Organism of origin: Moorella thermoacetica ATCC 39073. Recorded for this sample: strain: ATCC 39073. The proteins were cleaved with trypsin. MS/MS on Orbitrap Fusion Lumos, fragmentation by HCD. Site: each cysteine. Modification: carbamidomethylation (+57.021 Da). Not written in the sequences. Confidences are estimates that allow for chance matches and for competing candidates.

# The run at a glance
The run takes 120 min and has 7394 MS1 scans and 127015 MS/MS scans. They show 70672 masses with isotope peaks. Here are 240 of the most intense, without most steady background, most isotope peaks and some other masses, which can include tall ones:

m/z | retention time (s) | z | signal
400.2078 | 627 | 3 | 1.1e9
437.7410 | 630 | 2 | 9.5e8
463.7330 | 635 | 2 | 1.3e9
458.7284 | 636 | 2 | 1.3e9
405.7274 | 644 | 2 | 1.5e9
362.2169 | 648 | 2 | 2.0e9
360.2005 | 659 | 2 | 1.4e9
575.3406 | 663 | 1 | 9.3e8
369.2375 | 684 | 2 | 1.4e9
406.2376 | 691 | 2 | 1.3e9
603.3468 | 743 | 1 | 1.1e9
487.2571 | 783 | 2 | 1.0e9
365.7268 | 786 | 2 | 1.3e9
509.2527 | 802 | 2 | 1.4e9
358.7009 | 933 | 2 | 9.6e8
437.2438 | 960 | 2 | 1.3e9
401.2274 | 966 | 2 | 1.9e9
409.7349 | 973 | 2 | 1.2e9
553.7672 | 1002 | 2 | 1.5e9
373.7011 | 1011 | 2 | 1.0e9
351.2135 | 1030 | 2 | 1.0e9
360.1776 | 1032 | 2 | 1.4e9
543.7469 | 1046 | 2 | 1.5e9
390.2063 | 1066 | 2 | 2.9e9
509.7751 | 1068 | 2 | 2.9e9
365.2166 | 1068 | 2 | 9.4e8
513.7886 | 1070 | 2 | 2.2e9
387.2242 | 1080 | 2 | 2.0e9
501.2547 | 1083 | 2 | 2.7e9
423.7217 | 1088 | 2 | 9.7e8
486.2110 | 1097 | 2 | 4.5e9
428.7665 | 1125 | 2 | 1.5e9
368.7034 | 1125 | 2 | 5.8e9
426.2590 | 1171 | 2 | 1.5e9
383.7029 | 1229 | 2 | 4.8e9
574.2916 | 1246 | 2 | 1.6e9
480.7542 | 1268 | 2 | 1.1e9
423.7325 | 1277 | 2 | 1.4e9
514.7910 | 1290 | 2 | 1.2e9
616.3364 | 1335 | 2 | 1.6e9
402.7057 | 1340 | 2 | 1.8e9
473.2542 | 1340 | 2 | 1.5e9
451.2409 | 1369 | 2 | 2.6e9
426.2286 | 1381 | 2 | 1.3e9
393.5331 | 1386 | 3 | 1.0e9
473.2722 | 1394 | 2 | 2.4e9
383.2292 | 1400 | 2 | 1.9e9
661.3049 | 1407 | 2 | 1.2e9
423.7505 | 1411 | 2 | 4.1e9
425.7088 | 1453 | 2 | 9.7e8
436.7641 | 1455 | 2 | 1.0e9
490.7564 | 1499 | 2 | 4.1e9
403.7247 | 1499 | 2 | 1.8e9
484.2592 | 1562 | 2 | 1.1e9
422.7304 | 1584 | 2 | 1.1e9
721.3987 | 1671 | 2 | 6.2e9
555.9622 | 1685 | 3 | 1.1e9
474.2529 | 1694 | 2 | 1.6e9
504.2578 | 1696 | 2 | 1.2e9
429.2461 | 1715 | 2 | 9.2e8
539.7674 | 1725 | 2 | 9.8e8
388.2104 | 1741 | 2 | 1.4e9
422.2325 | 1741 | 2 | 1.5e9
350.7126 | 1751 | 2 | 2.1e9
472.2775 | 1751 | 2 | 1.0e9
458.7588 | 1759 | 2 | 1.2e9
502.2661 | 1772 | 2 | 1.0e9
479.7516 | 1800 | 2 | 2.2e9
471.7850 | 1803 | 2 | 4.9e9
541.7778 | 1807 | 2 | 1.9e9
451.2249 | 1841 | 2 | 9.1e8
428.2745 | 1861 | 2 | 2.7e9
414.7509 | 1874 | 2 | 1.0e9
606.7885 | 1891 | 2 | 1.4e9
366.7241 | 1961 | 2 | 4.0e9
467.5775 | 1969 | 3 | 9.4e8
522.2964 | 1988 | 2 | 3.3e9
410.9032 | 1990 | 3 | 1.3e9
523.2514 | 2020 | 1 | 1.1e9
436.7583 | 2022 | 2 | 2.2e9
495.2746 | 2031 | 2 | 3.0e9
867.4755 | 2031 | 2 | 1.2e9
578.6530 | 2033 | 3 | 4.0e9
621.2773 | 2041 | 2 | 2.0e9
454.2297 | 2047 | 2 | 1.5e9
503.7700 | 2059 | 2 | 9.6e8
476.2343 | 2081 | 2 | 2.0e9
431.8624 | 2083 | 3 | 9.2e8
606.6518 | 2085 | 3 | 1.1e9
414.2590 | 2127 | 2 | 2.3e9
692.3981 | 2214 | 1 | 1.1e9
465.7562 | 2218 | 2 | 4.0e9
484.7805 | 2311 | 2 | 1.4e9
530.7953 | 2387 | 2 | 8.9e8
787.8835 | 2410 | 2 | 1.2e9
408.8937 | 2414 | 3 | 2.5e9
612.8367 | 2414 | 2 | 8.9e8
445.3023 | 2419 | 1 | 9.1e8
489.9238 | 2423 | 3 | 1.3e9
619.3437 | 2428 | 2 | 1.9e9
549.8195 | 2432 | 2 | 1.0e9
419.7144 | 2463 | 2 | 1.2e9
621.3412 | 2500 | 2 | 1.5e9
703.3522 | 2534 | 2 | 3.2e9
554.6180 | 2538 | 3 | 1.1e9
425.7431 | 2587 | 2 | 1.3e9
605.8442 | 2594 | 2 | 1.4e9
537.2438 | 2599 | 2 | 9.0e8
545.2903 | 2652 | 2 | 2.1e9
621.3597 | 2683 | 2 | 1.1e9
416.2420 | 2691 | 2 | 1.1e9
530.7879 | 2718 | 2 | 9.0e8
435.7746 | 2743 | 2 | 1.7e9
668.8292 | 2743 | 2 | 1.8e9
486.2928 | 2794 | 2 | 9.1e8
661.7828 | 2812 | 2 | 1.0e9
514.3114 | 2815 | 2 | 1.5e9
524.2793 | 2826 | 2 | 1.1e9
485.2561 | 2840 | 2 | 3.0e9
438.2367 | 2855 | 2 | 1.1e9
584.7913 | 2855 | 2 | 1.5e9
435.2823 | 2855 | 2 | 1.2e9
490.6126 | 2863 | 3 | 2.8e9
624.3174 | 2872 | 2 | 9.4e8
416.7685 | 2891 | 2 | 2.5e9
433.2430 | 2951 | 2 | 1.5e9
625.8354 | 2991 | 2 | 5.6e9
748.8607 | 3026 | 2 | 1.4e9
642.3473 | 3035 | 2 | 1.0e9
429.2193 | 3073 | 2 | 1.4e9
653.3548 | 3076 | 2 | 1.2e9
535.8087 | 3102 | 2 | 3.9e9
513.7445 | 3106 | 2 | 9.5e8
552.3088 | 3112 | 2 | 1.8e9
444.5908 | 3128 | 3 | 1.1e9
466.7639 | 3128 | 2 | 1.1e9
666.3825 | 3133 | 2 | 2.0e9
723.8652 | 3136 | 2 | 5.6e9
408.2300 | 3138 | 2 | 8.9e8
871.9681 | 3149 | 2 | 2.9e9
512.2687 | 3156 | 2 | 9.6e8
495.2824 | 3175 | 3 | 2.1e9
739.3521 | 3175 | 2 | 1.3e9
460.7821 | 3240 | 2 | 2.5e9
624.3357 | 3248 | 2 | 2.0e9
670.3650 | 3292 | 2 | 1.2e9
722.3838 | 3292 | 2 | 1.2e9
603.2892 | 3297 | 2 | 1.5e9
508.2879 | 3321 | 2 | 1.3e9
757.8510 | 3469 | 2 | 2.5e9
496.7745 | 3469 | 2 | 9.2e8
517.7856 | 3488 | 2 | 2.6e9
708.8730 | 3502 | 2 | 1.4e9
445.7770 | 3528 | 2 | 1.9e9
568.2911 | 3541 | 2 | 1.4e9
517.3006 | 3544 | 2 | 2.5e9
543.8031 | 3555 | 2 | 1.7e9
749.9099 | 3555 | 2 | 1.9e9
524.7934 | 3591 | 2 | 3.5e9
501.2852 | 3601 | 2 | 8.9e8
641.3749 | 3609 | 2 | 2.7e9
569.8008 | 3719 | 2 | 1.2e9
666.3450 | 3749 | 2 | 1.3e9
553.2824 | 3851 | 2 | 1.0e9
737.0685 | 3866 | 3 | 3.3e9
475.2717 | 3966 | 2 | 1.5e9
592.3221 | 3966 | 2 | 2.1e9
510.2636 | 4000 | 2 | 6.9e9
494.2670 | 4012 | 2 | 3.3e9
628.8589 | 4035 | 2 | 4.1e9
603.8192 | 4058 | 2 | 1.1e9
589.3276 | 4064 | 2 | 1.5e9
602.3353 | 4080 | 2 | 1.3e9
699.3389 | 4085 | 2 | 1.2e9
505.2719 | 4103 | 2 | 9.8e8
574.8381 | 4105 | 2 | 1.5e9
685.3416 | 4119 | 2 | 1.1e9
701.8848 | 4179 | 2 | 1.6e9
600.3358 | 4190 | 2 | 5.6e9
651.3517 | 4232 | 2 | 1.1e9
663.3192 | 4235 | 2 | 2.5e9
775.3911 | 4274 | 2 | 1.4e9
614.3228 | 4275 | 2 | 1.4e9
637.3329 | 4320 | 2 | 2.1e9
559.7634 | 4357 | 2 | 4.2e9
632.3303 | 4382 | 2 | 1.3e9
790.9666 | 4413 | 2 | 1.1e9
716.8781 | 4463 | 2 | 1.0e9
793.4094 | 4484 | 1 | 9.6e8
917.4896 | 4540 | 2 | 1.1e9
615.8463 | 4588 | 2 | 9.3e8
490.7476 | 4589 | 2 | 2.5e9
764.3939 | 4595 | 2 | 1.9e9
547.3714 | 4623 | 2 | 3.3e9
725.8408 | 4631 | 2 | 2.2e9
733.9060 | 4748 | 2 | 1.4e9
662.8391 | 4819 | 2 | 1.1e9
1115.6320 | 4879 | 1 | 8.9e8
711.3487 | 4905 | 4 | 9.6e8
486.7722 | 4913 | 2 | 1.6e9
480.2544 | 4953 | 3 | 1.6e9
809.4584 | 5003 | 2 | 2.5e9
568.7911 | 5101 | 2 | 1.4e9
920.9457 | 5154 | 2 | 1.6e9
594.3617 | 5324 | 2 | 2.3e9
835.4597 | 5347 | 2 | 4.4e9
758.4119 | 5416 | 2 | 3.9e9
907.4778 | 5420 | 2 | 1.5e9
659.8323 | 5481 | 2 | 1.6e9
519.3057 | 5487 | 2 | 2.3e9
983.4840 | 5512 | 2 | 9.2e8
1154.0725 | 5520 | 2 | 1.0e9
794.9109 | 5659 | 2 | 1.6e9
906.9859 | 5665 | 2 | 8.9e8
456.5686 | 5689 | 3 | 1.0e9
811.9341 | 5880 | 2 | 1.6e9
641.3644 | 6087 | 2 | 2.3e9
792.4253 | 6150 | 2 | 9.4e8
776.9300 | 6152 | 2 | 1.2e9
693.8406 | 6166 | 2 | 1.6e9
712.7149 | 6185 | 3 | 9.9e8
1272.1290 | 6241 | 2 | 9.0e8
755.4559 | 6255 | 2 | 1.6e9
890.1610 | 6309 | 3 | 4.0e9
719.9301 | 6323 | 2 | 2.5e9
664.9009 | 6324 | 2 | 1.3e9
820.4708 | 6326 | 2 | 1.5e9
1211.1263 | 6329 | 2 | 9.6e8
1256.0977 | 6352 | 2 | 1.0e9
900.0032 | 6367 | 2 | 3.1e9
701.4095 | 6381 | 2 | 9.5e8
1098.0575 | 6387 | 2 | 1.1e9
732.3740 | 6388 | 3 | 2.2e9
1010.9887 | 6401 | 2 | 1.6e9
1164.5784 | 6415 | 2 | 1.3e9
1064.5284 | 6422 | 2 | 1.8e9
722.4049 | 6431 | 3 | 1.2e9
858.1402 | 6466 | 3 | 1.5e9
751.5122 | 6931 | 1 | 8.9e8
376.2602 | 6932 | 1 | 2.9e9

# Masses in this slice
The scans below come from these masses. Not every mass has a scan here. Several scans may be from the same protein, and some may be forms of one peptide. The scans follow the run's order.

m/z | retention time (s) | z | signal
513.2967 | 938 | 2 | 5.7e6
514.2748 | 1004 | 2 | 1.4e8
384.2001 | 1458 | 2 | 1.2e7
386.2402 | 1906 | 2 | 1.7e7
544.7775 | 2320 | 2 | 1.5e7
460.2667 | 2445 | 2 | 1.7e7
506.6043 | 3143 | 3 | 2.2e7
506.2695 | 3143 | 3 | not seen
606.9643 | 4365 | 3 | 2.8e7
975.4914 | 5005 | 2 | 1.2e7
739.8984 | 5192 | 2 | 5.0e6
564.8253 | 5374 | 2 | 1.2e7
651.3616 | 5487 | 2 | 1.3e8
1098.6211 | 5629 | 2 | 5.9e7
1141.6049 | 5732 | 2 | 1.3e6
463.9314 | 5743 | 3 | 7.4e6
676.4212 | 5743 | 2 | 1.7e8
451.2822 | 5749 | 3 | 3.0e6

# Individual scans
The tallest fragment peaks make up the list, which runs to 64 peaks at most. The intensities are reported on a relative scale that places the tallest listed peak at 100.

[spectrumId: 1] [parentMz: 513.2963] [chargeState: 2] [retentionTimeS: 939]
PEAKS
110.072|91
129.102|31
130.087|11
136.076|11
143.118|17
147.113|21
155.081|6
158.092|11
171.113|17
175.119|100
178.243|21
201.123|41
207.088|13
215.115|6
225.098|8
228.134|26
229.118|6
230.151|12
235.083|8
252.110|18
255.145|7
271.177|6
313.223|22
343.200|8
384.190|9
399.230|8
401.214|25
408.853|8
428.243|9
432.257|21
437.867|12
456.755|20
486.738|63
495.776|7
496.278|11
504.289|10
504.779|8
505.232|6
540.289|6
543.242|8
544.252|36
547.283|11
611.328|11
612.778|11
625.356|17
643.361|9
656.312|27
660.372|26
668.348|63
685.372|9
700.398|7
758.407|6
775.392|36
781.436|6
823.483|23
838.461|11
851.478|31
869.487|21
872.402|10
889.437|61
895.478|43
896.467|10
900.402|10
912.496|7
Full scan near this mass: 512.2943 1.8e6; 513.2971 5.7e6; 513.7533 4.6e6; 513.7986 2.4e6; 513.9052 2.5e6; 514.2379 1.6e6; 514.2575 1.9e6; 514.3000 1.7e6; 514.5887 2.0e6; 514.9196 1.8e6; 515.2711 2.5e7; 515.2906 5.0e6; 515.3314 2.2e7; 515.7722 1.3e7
Sequences that fit:
1. LGGIGARPER (prob. 90%)
Protein: DUF1177 domain-containing protein (Moth_0211, Q2RLZ3)
Fragment matches: 175.119 [y1], 401.214 [y3], 685.372 [y6], 428.243 [y8++], 912.496 [y9], 456.755 [y9++], 171.113 [b2], 228.134 [b3], 851.478 [b9], 158.092 [y1-NH3], 384.190 [y3-NH3], 540.289 [y4-NH3], 611.328 [y5-NH3], 668.348 [y6-NH3], 781.436 [y7-NH3], 838.461 [y8-NH3], 895.478 [y9-NH3], 143.118 [a2], 823.483 [a9], 504.289 [p-H2O++], 504.779 [p-NH3++]
Another precursor seems to contribute: HNDLDTVGR (2+, m/z 513.75): 252.110 [b2], 432.257 [y4], 547.283 [y5], 660.372 [y6], 775.392 [y7], 889.437 [y8]

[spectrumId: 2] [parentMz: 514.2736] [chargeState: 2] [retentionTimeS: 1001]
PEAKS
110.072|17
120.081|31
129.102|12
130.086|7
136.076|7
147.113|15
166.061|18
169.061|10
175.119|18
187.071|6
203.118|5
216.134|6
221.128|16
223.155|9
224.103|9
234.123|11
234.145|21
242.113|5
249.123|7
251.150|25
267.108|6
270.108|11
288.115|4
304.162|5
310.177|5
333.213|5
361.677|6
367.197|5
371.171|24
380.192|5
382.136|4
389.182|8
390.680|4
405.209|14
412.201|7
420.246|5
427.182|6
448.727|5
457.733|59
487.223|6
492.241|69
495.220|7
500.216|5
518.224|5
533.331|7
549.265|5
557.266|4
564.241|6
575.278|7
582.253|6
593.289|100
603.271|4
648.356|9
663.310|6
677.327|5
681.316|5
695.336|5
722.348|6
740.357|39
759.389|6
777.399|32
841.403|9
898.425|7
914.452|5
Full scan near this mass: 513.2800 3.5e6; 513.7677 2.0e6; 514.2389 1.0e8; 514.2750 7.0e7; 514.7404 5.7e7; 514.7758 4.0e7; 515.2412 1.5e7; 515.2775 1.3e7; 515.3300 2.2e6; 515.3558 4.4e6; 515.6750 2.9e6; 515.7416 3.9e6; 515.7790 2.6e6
Sequences that fit:
1. IHEDLSVSK (prob. 99%)
Protein: Ribose-phosphate pyrophosphokinase (prs, Q2RMC4)
Fragment matches: 147.113 [y1], 234.145 [y2], 333.213 [y3], 420.246 [y4], 533.331 [y5], 648.356 [y6], 777.399 [y7], 914.452 [y8], 457.733 [y8++], 251.150 [b2], 380.192 [b3], 495.220 [b4], 695.336 [b6], 129.102 [y1-H2O], 130.086 [y1-NH3], 216.134 [y2-H2O], 759.389 [y7-H2O], 448.727 [y8-H2O++], 677.327 [b6-H2O], 223.155 [a2], 382.136 [internal-HED], 110.072 [imm H]
Another precursor seems to contribute: EGTFTSTER (2+, m/z 514.24): 175.119 [y1], 187.071 [b2], 304.162 [y2], 405.209 [y3], 492.241 [y4], 593.289 [y5], 740.357 [y6], 841.403 [y7], 898.425 [y8]

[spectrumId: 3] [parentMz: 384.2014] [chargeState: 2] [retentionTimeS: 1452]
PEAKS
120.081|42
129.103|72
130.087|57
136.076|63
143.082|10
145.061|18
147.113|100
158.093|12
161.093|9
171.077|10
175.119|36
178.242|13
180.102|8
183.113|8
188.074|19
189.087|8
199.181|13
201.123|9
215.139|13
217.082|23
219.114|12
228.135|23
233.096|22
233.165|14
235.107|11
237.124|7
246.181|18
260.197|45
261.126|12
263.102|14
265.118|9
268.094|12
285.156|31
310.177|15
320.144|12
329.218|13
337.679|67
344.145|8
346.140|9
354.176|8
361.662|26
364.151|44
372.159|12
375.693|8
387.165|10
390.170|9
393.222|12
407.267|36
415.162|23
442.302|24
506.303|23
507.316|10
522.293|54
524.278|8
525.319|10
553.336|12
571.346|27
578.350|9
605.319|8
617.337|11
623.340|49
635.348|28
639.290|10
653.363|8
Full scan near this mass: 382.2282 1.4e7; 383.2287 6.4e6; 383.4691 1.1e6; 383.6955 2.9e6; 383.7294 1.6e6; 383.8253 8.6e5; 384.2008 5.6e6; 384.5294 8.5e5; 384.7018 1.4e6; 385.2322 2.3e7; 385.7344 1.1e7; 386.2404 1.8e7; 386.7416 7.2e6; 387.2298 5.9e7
Sequences that fit:
1. GSTDFIK (prob. 90%)
Protein: DUF1177 domain-containing protein (Moth_0211, Q2RLZ3)
Fragment matches: 147.113 [y1], 260.197 [y2], 407.267 [y3], 522.293 [y4], 623.340 [y5], 145.061 [b2], 129.103 [y1-H2O], 130.087 [y1-NH3], 346.140 [internal-TDF-H2O], 364.151 [internal-TDF], 120.081 [imm F]

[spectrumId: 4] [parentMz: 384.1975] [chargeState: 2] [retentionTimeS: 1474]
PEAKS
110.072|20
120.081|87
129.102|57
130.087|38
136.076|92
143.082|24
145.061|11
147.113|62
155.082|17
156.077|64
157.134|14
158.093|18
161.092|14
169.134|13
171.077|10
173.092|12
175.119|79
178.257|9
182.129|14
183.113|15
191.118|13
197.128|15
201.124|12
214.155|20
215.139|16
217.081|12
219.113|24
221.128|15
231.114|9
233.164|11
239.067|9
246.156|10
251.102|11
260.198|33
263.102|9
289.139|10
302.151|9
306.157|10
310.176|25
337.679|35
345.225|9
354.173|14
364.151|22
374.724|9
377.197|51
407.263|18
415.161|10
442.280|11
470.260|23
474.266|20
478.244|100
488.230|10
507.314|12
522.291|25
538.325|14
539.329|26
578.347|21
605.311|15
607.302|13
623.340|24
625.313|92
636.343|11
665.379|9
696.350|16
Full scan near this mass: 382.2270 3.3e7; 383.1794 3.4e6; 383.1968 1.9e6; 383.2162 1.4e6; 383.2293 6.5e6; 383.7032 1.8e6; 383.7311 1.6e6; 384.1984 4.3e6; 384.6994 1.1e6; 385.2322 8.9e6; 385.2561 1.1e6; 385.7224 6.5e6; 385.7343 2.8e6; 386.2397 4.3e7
The same precursor as scan 3 and at about the same time. The peaks in common include scan 3's b2, y1, y2, y3, y4 and y5.
Sequences that fit:
1. GSTDFIK (prob. 80%)
Protein: DUF1177 domain-containing protein (Moth_0211, Q2RLZ3), if the peptide is right
Fragment matches: 147.113 [y1], 260.198 [y2], 407.263 [y3], 522.291 [y4], 623.340 [y5], 145.061 [b2], 129.102 [y1-H2O], 130.087 [y1-NH3], 120.081 [imm F]

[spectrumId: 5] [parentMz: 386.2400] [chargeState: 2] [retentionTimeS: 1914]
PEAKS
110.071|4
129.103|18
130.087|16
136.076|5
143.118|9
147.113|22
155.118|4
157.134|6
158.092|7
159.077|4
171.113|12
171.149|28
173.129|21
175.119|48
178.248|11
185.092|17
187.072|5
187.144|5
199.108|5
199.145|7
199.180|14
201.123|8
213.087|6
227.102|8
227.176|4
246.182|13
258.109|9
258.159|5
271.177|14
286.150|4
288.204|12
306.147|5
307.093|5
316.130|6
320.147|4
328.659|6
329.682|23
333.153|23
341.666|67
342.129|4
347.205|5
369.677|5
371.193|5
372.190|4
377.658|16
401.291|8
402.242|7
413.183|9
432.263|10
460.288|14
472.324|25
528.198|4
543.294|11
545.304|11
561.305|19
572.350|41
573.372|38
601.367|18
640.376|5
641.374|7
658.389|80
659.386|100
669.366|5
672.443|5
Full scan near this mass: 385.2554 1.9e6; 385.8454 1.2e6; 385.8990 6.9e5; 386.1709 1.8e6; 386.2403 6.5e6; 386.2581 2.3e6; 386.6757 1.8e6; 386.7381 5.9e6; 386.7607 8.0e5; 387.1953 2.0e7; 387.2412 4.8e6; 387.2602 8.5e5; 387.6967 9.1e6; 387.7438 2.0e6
Sequences that fit:
1. LGEAIIR (prob. 99%)
Protein: Ribose-phosphate pyrophosphokinase (prs, Q2RMC4)
Fragment matches: 175.119 [y1], 288.204 [y2], 401.291 [y3], 472.324 [y4], 601.367 [y5], 658.389 [y6], 171.113 [b2], 371.193 [b4], 158.092 [y1-NH3], 271.177 [y2-NH3], 640.376 [y6-H2O], 143.118 [a2], 258.109 [internal-GEA]

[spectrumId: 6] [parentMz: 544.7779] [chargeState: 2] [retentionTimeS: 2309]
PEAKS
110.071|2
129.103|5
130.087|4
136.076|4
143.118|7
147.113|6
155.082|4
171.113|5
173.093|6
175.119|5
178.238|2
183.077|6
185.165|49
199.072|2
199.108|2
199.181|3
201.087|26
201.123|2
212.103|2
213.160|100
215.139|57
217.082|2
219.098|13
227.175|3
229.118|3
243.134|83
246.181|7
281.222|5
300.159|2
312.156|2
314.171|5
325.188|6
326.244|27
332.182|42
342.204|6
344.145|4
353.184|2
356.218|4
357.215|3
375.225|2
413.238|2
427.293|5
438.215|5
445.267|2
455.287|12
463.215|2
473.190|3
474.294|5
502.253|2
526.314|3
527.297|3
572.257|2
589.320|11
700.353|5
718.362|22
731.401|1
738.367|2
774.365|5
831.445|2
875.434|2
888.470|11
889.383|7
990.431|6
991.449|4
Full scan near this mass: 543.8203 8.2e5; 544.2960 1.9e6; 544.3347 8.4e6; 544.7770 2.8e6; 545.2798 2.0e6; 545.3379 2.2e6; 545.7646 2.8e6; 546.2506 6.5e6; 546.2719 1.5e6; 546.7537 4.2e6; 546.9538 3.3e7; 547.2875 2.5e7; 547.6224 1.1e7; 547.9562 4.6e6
Sequences that fit:
1. EAGLEDVEVK (prob. 99%)
Protein: DUF1177 domain-containing protein (Moth_0211, Q2RLZ3)
Fragment matches: 147.113 [y1], 246.181 [y2], 375.225 [y3], 474.294 [y4], 589.320 [y5], 718.362 [y6], 831.445 [y7], 888.470 [y8], 201.087 [b2], 129.103 [y1-H2O], 130.087 [y1-NH3], 357.215 [y3-H2O], 700.353 [y6-H2O], 183.077 [b2-H2O], 353.184 [b4-H2O], 173.093 [a2]

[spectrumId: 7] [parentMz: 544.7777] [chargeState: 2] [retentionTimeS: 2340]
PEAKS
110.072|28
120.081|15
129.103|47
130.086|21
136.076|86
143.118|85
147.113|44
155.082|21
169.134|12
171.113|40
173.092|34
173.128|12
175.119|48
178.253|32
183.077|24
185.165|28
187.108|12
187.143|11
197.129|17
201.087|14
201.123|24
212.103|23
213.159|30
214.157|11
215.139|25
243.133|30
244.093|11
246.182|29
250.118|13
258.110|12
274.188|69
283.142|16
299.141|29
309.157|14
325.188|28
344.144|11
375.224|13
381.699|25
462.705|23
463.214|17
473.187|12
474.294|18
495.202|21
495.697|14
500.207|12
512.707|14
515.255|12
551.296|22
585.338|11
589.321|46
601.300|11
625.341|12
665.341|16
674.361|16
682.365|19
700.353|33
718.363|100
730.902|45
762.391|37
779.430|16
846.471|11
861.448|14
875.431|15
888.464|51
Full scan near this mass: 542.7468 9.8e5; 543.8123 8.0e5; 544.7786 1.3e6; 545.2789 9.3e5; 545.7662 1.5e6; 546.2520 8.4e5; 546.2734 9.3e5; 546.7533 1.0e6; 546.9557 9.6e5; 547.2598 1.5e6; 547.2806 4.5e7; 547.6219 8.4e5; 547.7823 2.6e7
The same precursor as scan 6. Shared peaks include scan 6's b2, y1, y2, y3, y4, y5, y6 and y8.
Sequences that fit:
1. EAGLEDVEVK (prob. 99%)
Protein: DUF1177 domain-containing protein (Moth_0211, Q2RLZ3)
Fragment matches: 147.113 [y1], 246.182 [y2], 375.224 [y3], 474.294 [y4], 589.321 [y5], 718.363 [y6], 888.464 [y8], 201.087 [b2], 258.110 [b3], 129.103 [y1-H2O], 130.086 [y1-NH3], 700.353 [y6-H2O], 183.077 [b2-H2O], 173.092 [a2], 344.144 [internal-EDV], 473.187 [internal-EDVE]

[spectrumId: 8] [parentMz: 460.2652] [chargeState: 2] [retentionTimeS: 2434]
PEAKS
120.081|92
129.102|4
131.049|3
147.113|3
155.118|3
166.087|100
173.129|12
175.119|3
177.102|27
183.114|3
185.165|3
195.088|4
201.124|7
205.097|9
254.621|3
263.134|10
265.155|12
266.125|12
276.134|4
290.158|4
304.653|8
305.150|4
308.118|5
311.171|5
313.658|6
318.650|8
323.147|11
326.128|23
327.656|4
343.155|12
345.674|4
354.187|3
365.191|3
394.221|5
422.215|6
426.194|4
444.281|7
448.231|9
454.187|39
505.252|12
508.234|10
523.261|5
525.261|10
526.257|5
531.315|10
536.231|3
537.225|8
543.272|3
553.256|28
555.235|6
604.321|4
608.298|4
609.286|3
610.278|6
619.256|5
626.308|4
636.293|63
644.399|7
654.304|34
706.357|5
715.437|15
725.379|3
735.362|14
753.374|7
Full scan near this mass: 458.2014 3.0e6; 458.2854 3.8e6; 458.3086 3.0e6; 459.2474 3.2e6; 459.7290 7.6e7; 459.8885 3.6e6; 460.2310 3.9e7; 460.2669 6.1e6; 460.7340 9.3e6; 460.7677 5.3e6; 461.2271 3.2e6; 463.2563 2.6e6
Sequences that fit:
1. GFAISPTVK (prob. 99%)
Protein: DUF1177 domain-containing protein (Moth_0211, Q2RLZ3)
Fragment matches: 147.113 [y1], 444.281 [y4], 531.315 [y5], 644.399 [y6], 715.437 [y7], 205.097 [b2], 276.134 [b3], 129.102 [y1-H2O], 177.102 [a2], 120.081 [imm F]

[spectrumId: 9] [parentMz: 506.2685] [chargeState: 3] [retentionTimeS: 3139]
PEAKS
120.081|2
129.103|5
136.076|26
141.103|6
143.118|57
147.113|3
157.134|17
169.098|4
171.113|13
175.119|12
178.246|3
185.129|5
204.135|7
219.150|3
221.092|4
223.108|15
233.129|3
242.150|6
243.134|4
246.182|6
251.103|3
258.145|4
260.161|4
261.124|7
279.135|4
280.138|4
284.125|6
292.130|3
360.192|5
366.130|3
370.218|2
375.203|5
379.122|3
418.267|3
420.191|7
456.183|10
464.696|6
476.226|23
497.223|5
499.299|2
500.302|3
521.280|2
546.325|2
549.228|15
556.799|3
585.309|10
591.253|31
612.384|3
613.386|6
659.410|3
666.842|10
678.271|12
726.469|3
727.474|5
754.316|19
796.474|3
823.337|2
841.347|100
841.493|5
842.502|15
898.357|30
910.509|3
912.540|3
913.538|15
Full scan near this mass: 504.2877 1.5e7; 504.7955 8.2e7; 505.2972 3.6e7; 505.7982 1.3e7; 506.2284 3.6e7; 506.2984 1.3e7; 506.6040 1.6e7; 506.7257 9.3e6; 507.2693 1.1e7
Sequences that fit:
1. ALYGAMNHLQTLGK (prob. 99%)
Protein: DUF1177 domain-containing protein (Moth_0211, Q2RLZ3)
Fragment matches: 147.113 [y1], 204.135 [y2], 418.267 [y4], 546.325 [y5], 659.410 [y6], 796.474 [y7], 910.509 [y8], 521.280 [y9++], 556.799 [y10++], 585.309 [y11++], 666.842 [y12++], 185.129 [b2], 129.103 [y1-H2O], 157.134 [a2], 136.076 [imm Y]

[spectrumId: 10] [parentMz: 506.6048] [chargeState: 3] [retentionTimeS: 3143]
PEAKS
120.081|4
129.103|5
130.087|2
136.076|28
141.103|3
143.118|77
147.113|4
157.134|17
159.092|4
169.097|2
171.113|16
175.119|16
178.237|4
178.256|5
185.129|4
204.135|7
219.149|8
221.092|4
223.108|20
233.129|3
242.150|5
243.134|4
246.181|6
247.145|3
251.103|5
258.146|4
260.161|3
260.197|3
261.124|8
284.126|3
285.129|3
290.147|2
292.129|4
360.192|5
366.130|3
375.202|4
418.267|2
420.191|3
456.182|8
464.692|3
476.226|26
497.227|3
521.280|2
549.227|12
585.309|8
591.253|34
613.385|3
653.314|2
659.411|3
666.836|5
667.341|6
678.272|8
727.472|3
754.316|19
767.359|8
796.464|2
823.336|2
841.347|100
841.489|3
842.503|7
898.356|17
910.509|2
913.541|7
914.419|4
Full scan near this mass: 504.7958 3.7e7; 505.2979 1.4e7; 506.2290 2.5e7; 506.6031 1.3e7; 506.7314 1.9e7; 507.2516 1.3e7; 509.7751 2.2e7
Sequences that fit:
1. ALYGAMNHLQTLGK picked at isotope +1 (prob. 90%)
Protein: DUF1177 domain-containing protein (Moth_0211, Q2RLZ3)
Fragment matches: 147.113 [y1], 204.135 [y2], 418.267 [y4], 659.411 [y6], 796.464 [y7], 910.509 [y8], 521.280 [y9++], 585.309 [y11++], 666.836 [y12++], 185.129 [b2], 129.103 [y1-H2O], 130.087 [y1-NH3], 157.134 [a2], 136.076 [imm Y], 667.341 [y12++ 13C]

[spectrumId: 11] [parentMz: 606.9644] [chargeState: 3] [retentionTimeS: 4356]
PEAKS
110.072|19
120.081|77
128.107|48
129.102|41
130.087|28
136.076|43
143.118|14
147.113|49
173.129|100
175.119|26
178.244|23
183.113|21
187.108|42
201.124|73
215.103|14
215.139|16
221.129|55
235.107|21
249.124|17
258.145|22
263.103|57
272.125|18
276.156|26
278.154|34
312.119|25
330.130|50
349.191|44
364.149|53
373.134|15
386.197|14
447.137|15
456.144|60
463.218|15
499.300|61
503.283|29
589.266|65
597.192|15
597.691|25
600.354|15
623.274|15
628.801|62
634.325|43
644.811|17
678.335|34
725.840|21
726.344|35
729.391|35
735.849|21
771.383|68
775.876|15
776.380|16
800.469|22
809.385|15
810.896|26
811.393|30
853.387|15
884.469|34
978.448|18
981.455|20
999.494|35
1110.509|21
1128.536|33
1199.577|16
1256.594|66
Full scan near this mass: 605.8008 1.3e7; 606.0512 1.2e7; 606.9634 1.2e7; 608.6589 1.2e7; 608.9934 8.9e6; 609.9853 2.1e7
Sequences that fit:
1. VTFDVGAEDIHMNIEK picked at isotope +1 (prob. 90%)
Protein: Argininosuccinate lyase (argH, Q2RG68)
Fragment matches: 147.113 [y1], 276.156 [y2], 503.283 [y4], 634.325 [y5], 771.383 [y6], 386.197 [y6++], 884.469 [y7], 999.494 [y8], 1128.536 [y9], 1199.577 [y10], 1256.594 [y11], 628.801 [y11++], 678.335 [y12++], 735.849 [y13++], 809.385 [y14++], 201.124 [b2], 463.218 [b4], 129.102 [y1-H2O], 130.087 [y1-NH3], 258.145 [y2-H2O], 183.113 [b2-H2O], 173.129 [a2], 187.108 [internal-DV-CO], 215.103 [internal-DV], 221.129 [internal-TF-CO], 235.107 [internal-FD-CO], 249.124 [internal-TF], 263.103 [internal-FD], 272.125 [internal-DVG], 364.149 [internal-TFD], 373.134 [internal-GAED], 110.072 [imm H], 120.081 [imm F]

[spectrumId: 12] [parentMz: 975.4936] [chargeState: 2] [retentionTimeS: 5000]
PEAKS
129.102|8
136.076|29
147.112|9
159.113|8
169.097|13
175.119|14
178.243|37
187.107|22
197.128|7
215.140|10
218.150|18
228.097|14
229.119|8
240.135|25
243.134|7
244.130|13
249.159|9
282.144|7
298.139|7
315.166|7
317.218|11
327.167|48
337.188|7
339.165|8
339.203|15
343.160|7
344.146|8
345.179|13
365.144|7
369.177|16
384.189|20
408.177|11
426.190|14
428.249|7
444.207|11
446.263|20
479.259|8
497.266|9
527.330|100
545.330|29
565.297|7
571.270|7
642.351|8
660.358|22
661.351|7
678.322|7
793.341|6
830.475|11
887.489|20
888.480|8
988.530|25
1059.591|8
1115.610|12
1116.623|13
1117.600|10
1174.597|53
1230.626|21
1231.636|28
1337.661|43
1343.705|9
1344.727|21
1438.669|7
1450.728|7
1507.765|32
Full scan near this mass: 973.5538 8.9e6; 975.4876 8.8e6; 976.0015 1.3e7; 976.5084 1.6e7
Sequences that fit: no confident match
Some peaks fit a peptide that may have been co-isolated: VSASVGLYGETGGIDVEVAK (2+, m/z 976.00): 147.112 [y1], 187.107 [b2], 218.150 [y2], 317.218 [y3], 345.179 [b4], 446.263 [y4], 545.330 [y5], 660.358 [y6], 887.489 [y9], 988.530 [y10], 1174.597 [y12], 1337.661 [y13], 1507.765 [y15]

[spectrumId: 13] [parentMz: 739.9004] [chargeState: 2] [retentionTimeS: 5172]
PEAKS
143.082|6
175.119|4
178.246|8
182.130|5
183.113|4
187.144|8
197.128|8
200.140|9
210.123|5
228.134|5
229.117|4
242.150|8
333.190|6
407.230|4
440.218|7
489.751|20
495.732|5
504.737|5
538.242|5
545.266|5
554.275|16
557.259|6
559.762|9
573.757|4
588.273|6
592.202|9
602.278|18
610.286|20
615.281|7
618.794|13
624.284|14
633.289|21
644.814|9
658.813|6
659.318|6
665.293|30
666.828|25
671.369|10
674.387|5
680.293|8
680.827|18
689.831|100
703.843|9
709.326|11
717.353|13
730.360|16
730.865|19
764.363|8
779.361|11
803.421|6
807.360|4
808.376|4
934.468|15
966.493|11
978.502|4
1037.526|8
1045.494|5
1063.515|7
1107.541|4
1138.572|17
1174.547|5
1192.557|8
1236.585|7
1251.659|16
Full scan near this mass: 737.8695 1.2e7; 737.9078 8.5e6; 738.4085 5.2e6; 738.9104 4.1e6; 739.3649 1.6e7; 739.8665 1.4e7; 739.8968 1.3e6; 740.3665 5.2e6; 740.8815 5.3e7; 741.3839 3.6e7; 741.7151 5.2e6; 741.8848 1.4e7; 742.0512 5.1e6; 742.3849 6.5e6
Sequences that fit:
1. QVITAYELLDSAR (prob. 90%)
Protein: DUF1177 domain-containing protein (Moth_0211, Q2RLZ3)
Fragment matches: 175.119 [y1], 333.190 [y3], 674.387 [y6], 803.421 [y7], 966.493 [y8], 1037.526 [y9], 1138.572 [y10], 1251.659 [y11], 228.134 [b2], 210.123 [b2-H2O], 200.140 [a2]

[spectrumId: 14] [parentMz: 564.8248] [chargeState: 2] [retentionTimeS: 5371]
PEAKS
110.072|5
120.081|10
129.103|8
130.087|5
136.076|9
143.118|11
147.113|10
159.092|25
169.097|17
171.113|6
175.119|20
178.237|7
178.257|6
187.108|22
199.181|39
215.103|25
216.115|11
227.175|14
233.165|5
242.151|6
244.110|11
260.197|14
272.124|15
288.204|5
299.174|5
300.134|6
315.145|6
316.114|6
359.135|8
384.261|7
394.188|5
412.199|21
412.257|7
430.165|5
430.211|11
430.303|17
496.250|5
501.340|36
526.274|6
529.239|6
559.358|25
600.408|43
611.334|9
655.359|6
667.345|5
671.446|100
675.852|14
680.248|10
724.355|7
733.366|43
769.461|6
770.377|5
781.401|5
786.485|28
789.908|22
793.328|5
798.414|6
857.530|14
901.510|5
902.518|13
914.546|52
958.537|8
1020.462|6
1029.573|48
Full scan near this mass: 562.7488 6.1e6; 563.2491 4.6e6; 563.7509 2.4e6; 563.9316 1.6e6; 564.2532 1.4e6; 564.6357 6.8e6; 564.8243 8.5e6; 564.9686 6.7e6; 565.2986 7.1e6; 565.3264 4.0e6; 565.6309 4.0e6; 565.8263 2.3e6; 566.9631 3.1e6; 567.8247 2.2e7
Sequences that fit:
1. VDGWAVAGLLK (prob. 99%)
Protein: DUF1177 domain-containing protein (Moth_0211, Q2RLZ3)
Fragment matches: 147.113 [y1], 260.197 [y2], 430.303 [y4], 501.340 [y5], 600.408 [y6], 671.446 [y7], 857.530 [y8], 914.546 [y9], 1029.573 [y10], 215.103 [b2], 272.124 [b3], 529.239 [b5], 129.103 [y1-H2O], 130.087 [y1-NH3], 187.108 [a2], 143.118 [internal-AV-CO], 171.113 [internal-AV], 199.181 [internal-LL-CO], 216.115 [internal-GW-CO], 227.175 [internal-LL], 242.151 [internal-AVA], 244.110 [internal-GW], 299.174 [internal-AVAG], 315.145 [internal-GWA], 359.135 [internal-DGW], 159.092 [imm W]

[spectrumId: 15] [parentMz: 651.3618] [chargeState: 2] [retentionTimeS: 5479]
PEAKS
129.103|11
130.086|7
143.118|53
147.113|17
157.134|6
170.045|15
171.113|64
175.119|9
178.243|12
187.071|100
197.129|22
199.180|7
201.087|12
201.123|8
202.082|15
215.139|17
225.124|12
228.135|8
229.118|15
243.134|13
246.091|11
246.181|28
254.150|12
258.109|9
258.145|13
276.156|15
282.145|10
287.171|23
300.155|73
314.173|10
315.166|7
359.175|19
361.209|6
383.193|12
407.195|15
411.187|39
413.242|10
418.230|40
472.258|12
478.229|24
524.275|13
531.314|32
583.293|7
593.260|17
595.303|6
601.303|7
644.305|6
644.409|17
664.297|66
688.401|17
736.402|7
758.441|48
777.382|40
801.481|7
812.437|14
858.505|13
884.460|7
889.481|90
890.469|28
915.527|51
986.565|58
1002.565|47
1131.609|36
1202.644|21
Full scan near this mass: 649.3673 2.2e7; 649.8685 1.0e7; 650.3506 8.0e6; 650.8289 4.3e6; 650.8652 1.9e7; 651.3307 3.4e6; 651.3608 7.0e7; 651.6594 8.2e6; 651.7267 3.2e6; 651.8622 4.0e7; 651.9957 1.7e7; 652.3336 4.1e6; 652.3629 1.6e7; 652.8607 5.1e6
Sequences that fit:
1. VAEIMNLIGDVK (prob. 99%)
Protein: Ribose-phosphate pyrophosphokinase (prs, Q2RMC4)
Fragment matches: 147.113 [y1], 246.181 [y2], 361.209 [y3], 418.230 [y4], 531.314 [y5], 758.441 [y7], 889.481 [y8], 1002.565 [y9], 1131.609 [y10], 1202.644 [y11], 171.113 [b2], 300.155 [b3], 413.242 [b4], 129.103 [y1-H2O], 130.086 [y1-NH3], 282.145 [b3-H2O], 143.118 [a2], 201.087 [internal-AE], 215.139 [internal-EI-CO], 225.124 [internal-EI-H2O], 228.135 [internal-NL], 243.134 [internal-EI], 246.091 [internal-MN], 314.173 [internal-AEI], 359.175 [internal-IMN], 472.258 [internal-IMNL]

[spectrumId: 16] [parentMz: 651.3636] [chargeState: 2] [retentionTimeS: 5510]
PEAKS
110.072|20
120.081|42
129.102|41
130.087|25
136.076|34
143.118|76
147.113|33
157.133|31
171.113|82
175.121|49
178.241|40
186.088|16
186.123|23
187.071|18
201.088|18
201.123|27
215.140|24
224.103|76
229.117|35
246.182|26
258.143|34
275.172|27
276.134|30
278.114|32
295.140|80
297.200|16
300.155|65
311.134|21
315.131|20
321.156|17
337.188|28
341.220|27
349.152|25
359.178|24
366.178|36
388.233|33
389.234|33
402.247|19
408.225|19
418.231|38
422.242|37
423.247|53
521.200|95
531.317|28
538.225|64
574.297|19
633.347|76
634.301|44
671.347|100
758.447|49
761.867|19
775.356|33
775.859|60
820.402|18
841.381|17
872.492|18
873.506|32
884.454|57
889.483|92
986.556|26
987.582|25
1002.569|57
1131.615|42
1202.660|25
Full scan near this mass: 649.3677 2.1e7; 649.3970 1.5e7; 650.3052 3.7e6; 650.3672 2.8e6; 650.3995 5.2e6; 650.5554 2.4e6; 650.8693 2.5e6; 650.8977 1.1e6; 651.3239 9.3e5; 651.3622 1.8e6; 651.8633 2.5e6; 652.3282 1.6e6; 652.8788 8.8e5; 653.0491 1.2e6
The same precursor as scan 15. Shared peaks include that scan's y2, y4, y5, y7, y8, y9, y10 and y11.
Sequences that fit:
1. VAEIMNLIGDVK (prob. 99%)
Protein: Ribose-phosphate pyrophosphokinase (prs, Q2RMC4)
Fragment matches: 147.113 [y1], 246.182 [y2], 418.231 [y4], 531.317 [y5], 758.447 [y7], 889.483 [y8], 1002.569 [y9], 1131.615 [y10], 1202.660 [y11], 171.113 [b2], 300.155 [b3], 129.102 [y1-H2O], 130.087 [y1-NH3], 143.118 [a2], 341.220 [internal-NLI], 359.178 [internal-IMN]

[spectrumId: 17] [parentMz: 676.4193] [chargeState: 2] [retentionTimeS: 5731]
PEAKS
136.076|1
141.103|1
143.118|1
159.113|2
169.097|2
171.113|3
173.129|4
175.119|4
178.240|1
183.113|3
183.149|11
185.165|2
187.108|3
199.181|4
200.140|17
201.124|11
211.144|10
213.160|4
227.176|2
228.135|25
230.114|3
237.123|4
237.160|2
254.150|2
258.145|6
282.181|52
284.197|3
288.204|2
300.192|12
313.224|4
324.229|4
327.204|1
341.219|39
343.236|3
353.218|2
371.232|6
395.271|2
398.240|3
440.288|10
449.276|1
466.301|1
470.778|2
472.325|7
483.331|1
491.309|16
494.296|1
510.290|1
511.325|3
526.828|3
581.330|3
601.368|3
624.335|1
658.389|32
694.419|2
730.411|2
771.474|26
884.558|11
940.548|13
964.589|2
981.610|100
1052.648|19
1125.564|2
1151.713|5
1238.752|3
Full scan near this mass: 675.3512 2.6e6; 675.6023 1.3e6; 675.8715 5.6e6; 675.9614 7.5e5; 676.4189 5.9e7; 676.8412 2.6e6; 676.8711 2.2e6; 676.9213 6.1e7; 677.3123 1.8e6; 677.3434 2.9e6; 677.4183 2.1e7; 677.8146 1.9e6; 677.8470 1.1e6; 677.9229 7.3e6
Relative to scan 5, this peptide measures about 580.36 Da heavier. Shared peaks include that scan's y1, y2, y4, y5 and y6.
Sequences that fit:
1. LSVAPLLGEAIIR (prob. 99%)
Protein: Ribose-phosphate pyrophosphokinase (prs, Q2RMC4)
Fragment matches: 175.119 [y1], 288.204 [y2], 472.325 [y4], 601.368 [y5], 658.389 [y6], 771.474 [y7], 884.558 [y8], 981.610 [y9], 491.309 [y9++], 1052.648 [y10], 526.828 [y10++], 1151.713 [y11], 1238.752 [y12], 201.124 [b2], 300.192 [b3], 371.232 [b4], 964.589 [y9-NH3], 183.113 [b2-H2O], 282.181 [b3-H2O], 353.218 [b4-H2O], 173.129 [a2], 343.236 [a4], 141.103 [internal-AP-CO], 143.118 [internal-VA-CO], 159.113 [internal-SV-CO], 169.097 [internal-AP], 171.113 [internal-VA], 183.149 [internal-PL-CO], 187.108 [internal-SV], 199.181 [internal-LL-CO], 211.144 [internal-PL], 227.176 [internal-LL], 258.145 [internal-SVA], 284.197 [internal-LLG], 324.229 [internal-PLL], 510.290 [internal-PLLGE], 581.330 [internal-PLLGEA]

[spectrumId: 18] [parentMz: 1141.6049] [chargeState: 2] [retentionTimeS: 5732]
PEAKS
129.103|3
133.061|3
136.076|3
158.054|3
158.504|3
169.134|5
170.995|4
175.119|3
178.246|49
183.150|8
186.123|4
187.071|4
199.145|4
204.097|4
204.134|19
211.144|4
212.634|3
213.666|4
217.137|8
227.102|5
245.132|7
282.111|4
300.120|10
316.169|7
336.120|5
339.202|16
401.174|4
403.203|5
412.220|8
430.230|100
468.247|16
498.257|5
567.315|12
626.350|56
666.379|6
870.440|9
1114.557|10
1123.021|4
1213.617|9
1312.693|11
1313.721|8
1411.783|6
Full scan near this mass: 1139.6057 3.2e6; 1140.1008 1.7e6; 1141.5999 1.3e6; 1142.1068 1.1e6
Sequences that fit:
1. LMASPLQEVVVCNTIPVPEGK picked at isotope +1 (prob. 99%)
Protein: Ribose-phosphate pyrophosphokinase (prs, Q2RMC4)
Fragment matches: 204.134 [y2], 430.230 [y4], 626.350 [y6], 1114.557 [y10], 1213.617 [y11], 1312.693 [y12], 245.132 [b2], 316.169 [b3], 403.203 [b4], 870.440 [b8], 129.103 [y1-H2O], 186.123 [y2-H2O], 412.220 [y4-H2O], 217.137 [a2], 183.150 [internal-PL-CO], 187.071 [internal-EG], 199.145 [internal-VV], 211.144 [internal-PL], 227.102 [internal-PE], 339.202 [internal-PLQ], 468.247 [internal-PLQE], 567.315 [internal-PLQEV], 666.379 [internal-PLQEVV]

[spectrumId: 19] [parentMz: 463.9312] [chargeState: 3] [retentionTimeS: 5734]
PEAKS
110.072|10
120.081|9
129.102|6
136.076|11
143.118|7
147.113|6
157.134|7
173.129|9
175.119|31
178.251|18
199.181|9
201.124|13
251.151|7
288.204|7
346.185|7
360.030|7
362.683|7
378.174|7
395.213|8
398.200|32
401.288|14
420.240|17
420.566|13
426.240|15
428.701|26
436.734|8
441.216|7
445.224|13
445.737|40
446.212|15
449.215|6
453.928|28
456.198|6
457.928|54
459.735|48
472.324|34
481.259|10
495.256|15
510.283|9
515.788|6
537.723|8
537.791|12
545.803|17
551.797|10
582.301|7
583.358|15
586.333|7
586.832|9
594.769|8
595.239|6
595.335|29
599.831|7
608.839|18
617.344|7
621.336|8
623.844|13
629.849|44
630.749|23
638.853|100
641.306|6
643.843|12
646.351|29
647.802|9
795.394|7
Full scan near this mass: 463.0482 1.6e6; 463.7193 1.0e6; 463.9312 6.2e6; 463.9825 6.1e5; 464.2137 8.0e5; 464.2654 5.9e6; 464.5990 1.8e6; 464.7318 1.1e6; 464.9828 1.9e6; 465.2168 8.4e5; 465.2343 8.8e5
Against scan 17, the neutral mass is about 37.95 Da heavier. The peaks in common include that scan's b2, y1, y2 and y4. Shifted by that mass, divided by the ion's charge: scan 17's y9++ to 510.283, y10++ to 545.803.
Sequences that fit:
1. LSVAPLLGEAIIR, carrying a calcium ion in place of two protons (+37.947 Da) at an undetermined site (prob. 90%)
Protein: Ribose-phosphate pyrophosphokinase (prs, Q2RMC4)
Fragment matches: 175.119 [y1], 288.204 [y2], 401.288 [y3], 472.324 [y4], 510.283 [y9++], 545.803 [y10++], 595.335 [y11++], 638.853 [y12++], 426.240 [y12+++], 201.124 [b2], 586.333 [y11-H2O++], 629.849 [y12-H2O++], 173.129 [a2], 457.928 [p-H2O+++], 586.832 [y11-H2O++ 13C]

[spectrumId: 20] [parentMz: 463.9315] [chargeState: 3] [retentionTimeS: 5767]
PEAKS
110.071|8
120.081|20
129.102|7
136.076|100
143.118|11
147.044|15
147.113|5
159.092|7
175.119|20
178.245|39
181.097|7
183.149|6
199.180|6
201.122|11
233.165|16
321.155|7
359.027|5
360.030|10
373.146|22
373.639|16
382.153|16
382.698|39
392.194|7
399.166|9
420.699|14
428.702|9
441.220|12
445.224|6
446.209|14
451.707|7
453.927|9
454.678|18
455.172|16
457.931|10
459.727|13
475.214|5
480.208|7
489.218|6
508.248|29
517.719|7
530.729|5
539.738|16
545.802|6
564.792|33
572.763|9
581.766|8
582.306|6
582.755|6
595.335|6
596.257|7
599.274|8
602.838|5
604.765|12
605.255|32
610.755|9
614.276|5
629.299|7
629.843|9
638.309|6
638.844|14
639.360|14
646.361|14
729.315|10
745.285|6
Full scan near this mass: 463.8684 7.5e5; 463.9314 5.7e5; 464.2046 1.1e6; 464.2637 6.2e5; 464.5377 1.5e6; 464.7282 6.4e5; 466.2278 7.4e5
Sequences that fit:
1. LSVAPLLGEAIIR with a calcium ion in place of two protons (+37.947 Da) (unlocalised) (prob. 30%)
Protein: Ribose-phosphate pyrophosphokinase (prs, Q2RMC4), if the peptide is right
Fragment matches: 175.119 [y1], 545.802 [y10++], 595.335 [y11++], 201.122 [b2], 629.843 [y12-H2O++], 457.931 [p-H2O+++]

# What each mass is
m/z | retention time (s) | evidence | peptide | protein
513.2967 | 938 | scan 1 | LGGIGARPER | DUF1177 domain-containing protein (Q2RLZ3)
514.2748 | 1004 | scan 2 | IHEDLSVSK | prs
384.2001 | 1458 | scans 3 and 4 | GSTDFIK | DUF1177 domain-containing protein (Q2RLZ3)
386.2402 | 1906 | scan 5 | LGEAIIR | prs
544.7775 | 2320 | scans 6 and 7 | EAGLEDVEVK | DUF1177 domain-containing protein (Q2RLZ3)
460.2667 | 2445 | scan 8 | GFAISPTVK | DUF1177 domain-containing protein (Q2RLZ3)
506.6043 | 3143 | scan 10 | ALYGAMNHLQTLGK picked at isotope +1 | DUF1177 domain-containing protein (Q2RLZ3)
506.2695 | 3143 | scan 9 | ALYGAMNHLQTLGK | DUF1177 domain-containing protein (Q2RLZ3)
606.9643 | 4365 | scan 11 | VTFDVGAEDIHMNIEK picked at isotope +1 | argH
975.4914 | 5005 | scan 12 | unlabelled | -
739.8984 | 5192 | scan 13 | QVITAYELLDSAR | DUF1177 domain-containing protein (Q2RLZ3)
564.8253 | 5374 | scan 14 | VDGWAVAGLLK | DUF1177 domain-containing protein (Q2RLZ3)
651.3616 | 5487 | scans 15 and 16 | VAEIMNLIGDVK | prs
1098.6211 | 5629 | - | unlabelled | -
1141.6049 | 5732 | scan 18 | LMASPLQEVVVCNTIPVPEGK picked at isotope +1 | prs
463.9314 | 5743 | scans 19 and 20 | LSVAPLLGEAIIR, carrying a calcium ion in place of two protons (+37.947 Da) at an undetermined site | prs
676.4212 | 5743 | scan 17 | LSVAPLLGEAIIR | prs
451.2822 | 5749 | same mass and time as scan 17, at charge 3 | LSVAPLLGEAIIR | prs

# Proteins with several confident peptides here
- Scans 1, 3, 6, 7, 8, 9, 10, 13 and 14: 7 peptides of DUF1177 domain-containing protein (Moth_0211, Q2RLZ3). These scans cover residues 5-38, 45-51, 75-84, 176-184 and 297-310 of its 312 residues. Scan 4 may belong here too.
- Scans 2, 5, 15, 16, 17, 18 and 19: 5 peptides of Ribose-phosphate pyrophosphokinase (prs, Q2RMC4). These scans cover residues 210-221, 270-290 and 298-319 of its 322 residues. Scan 20 may belong here too.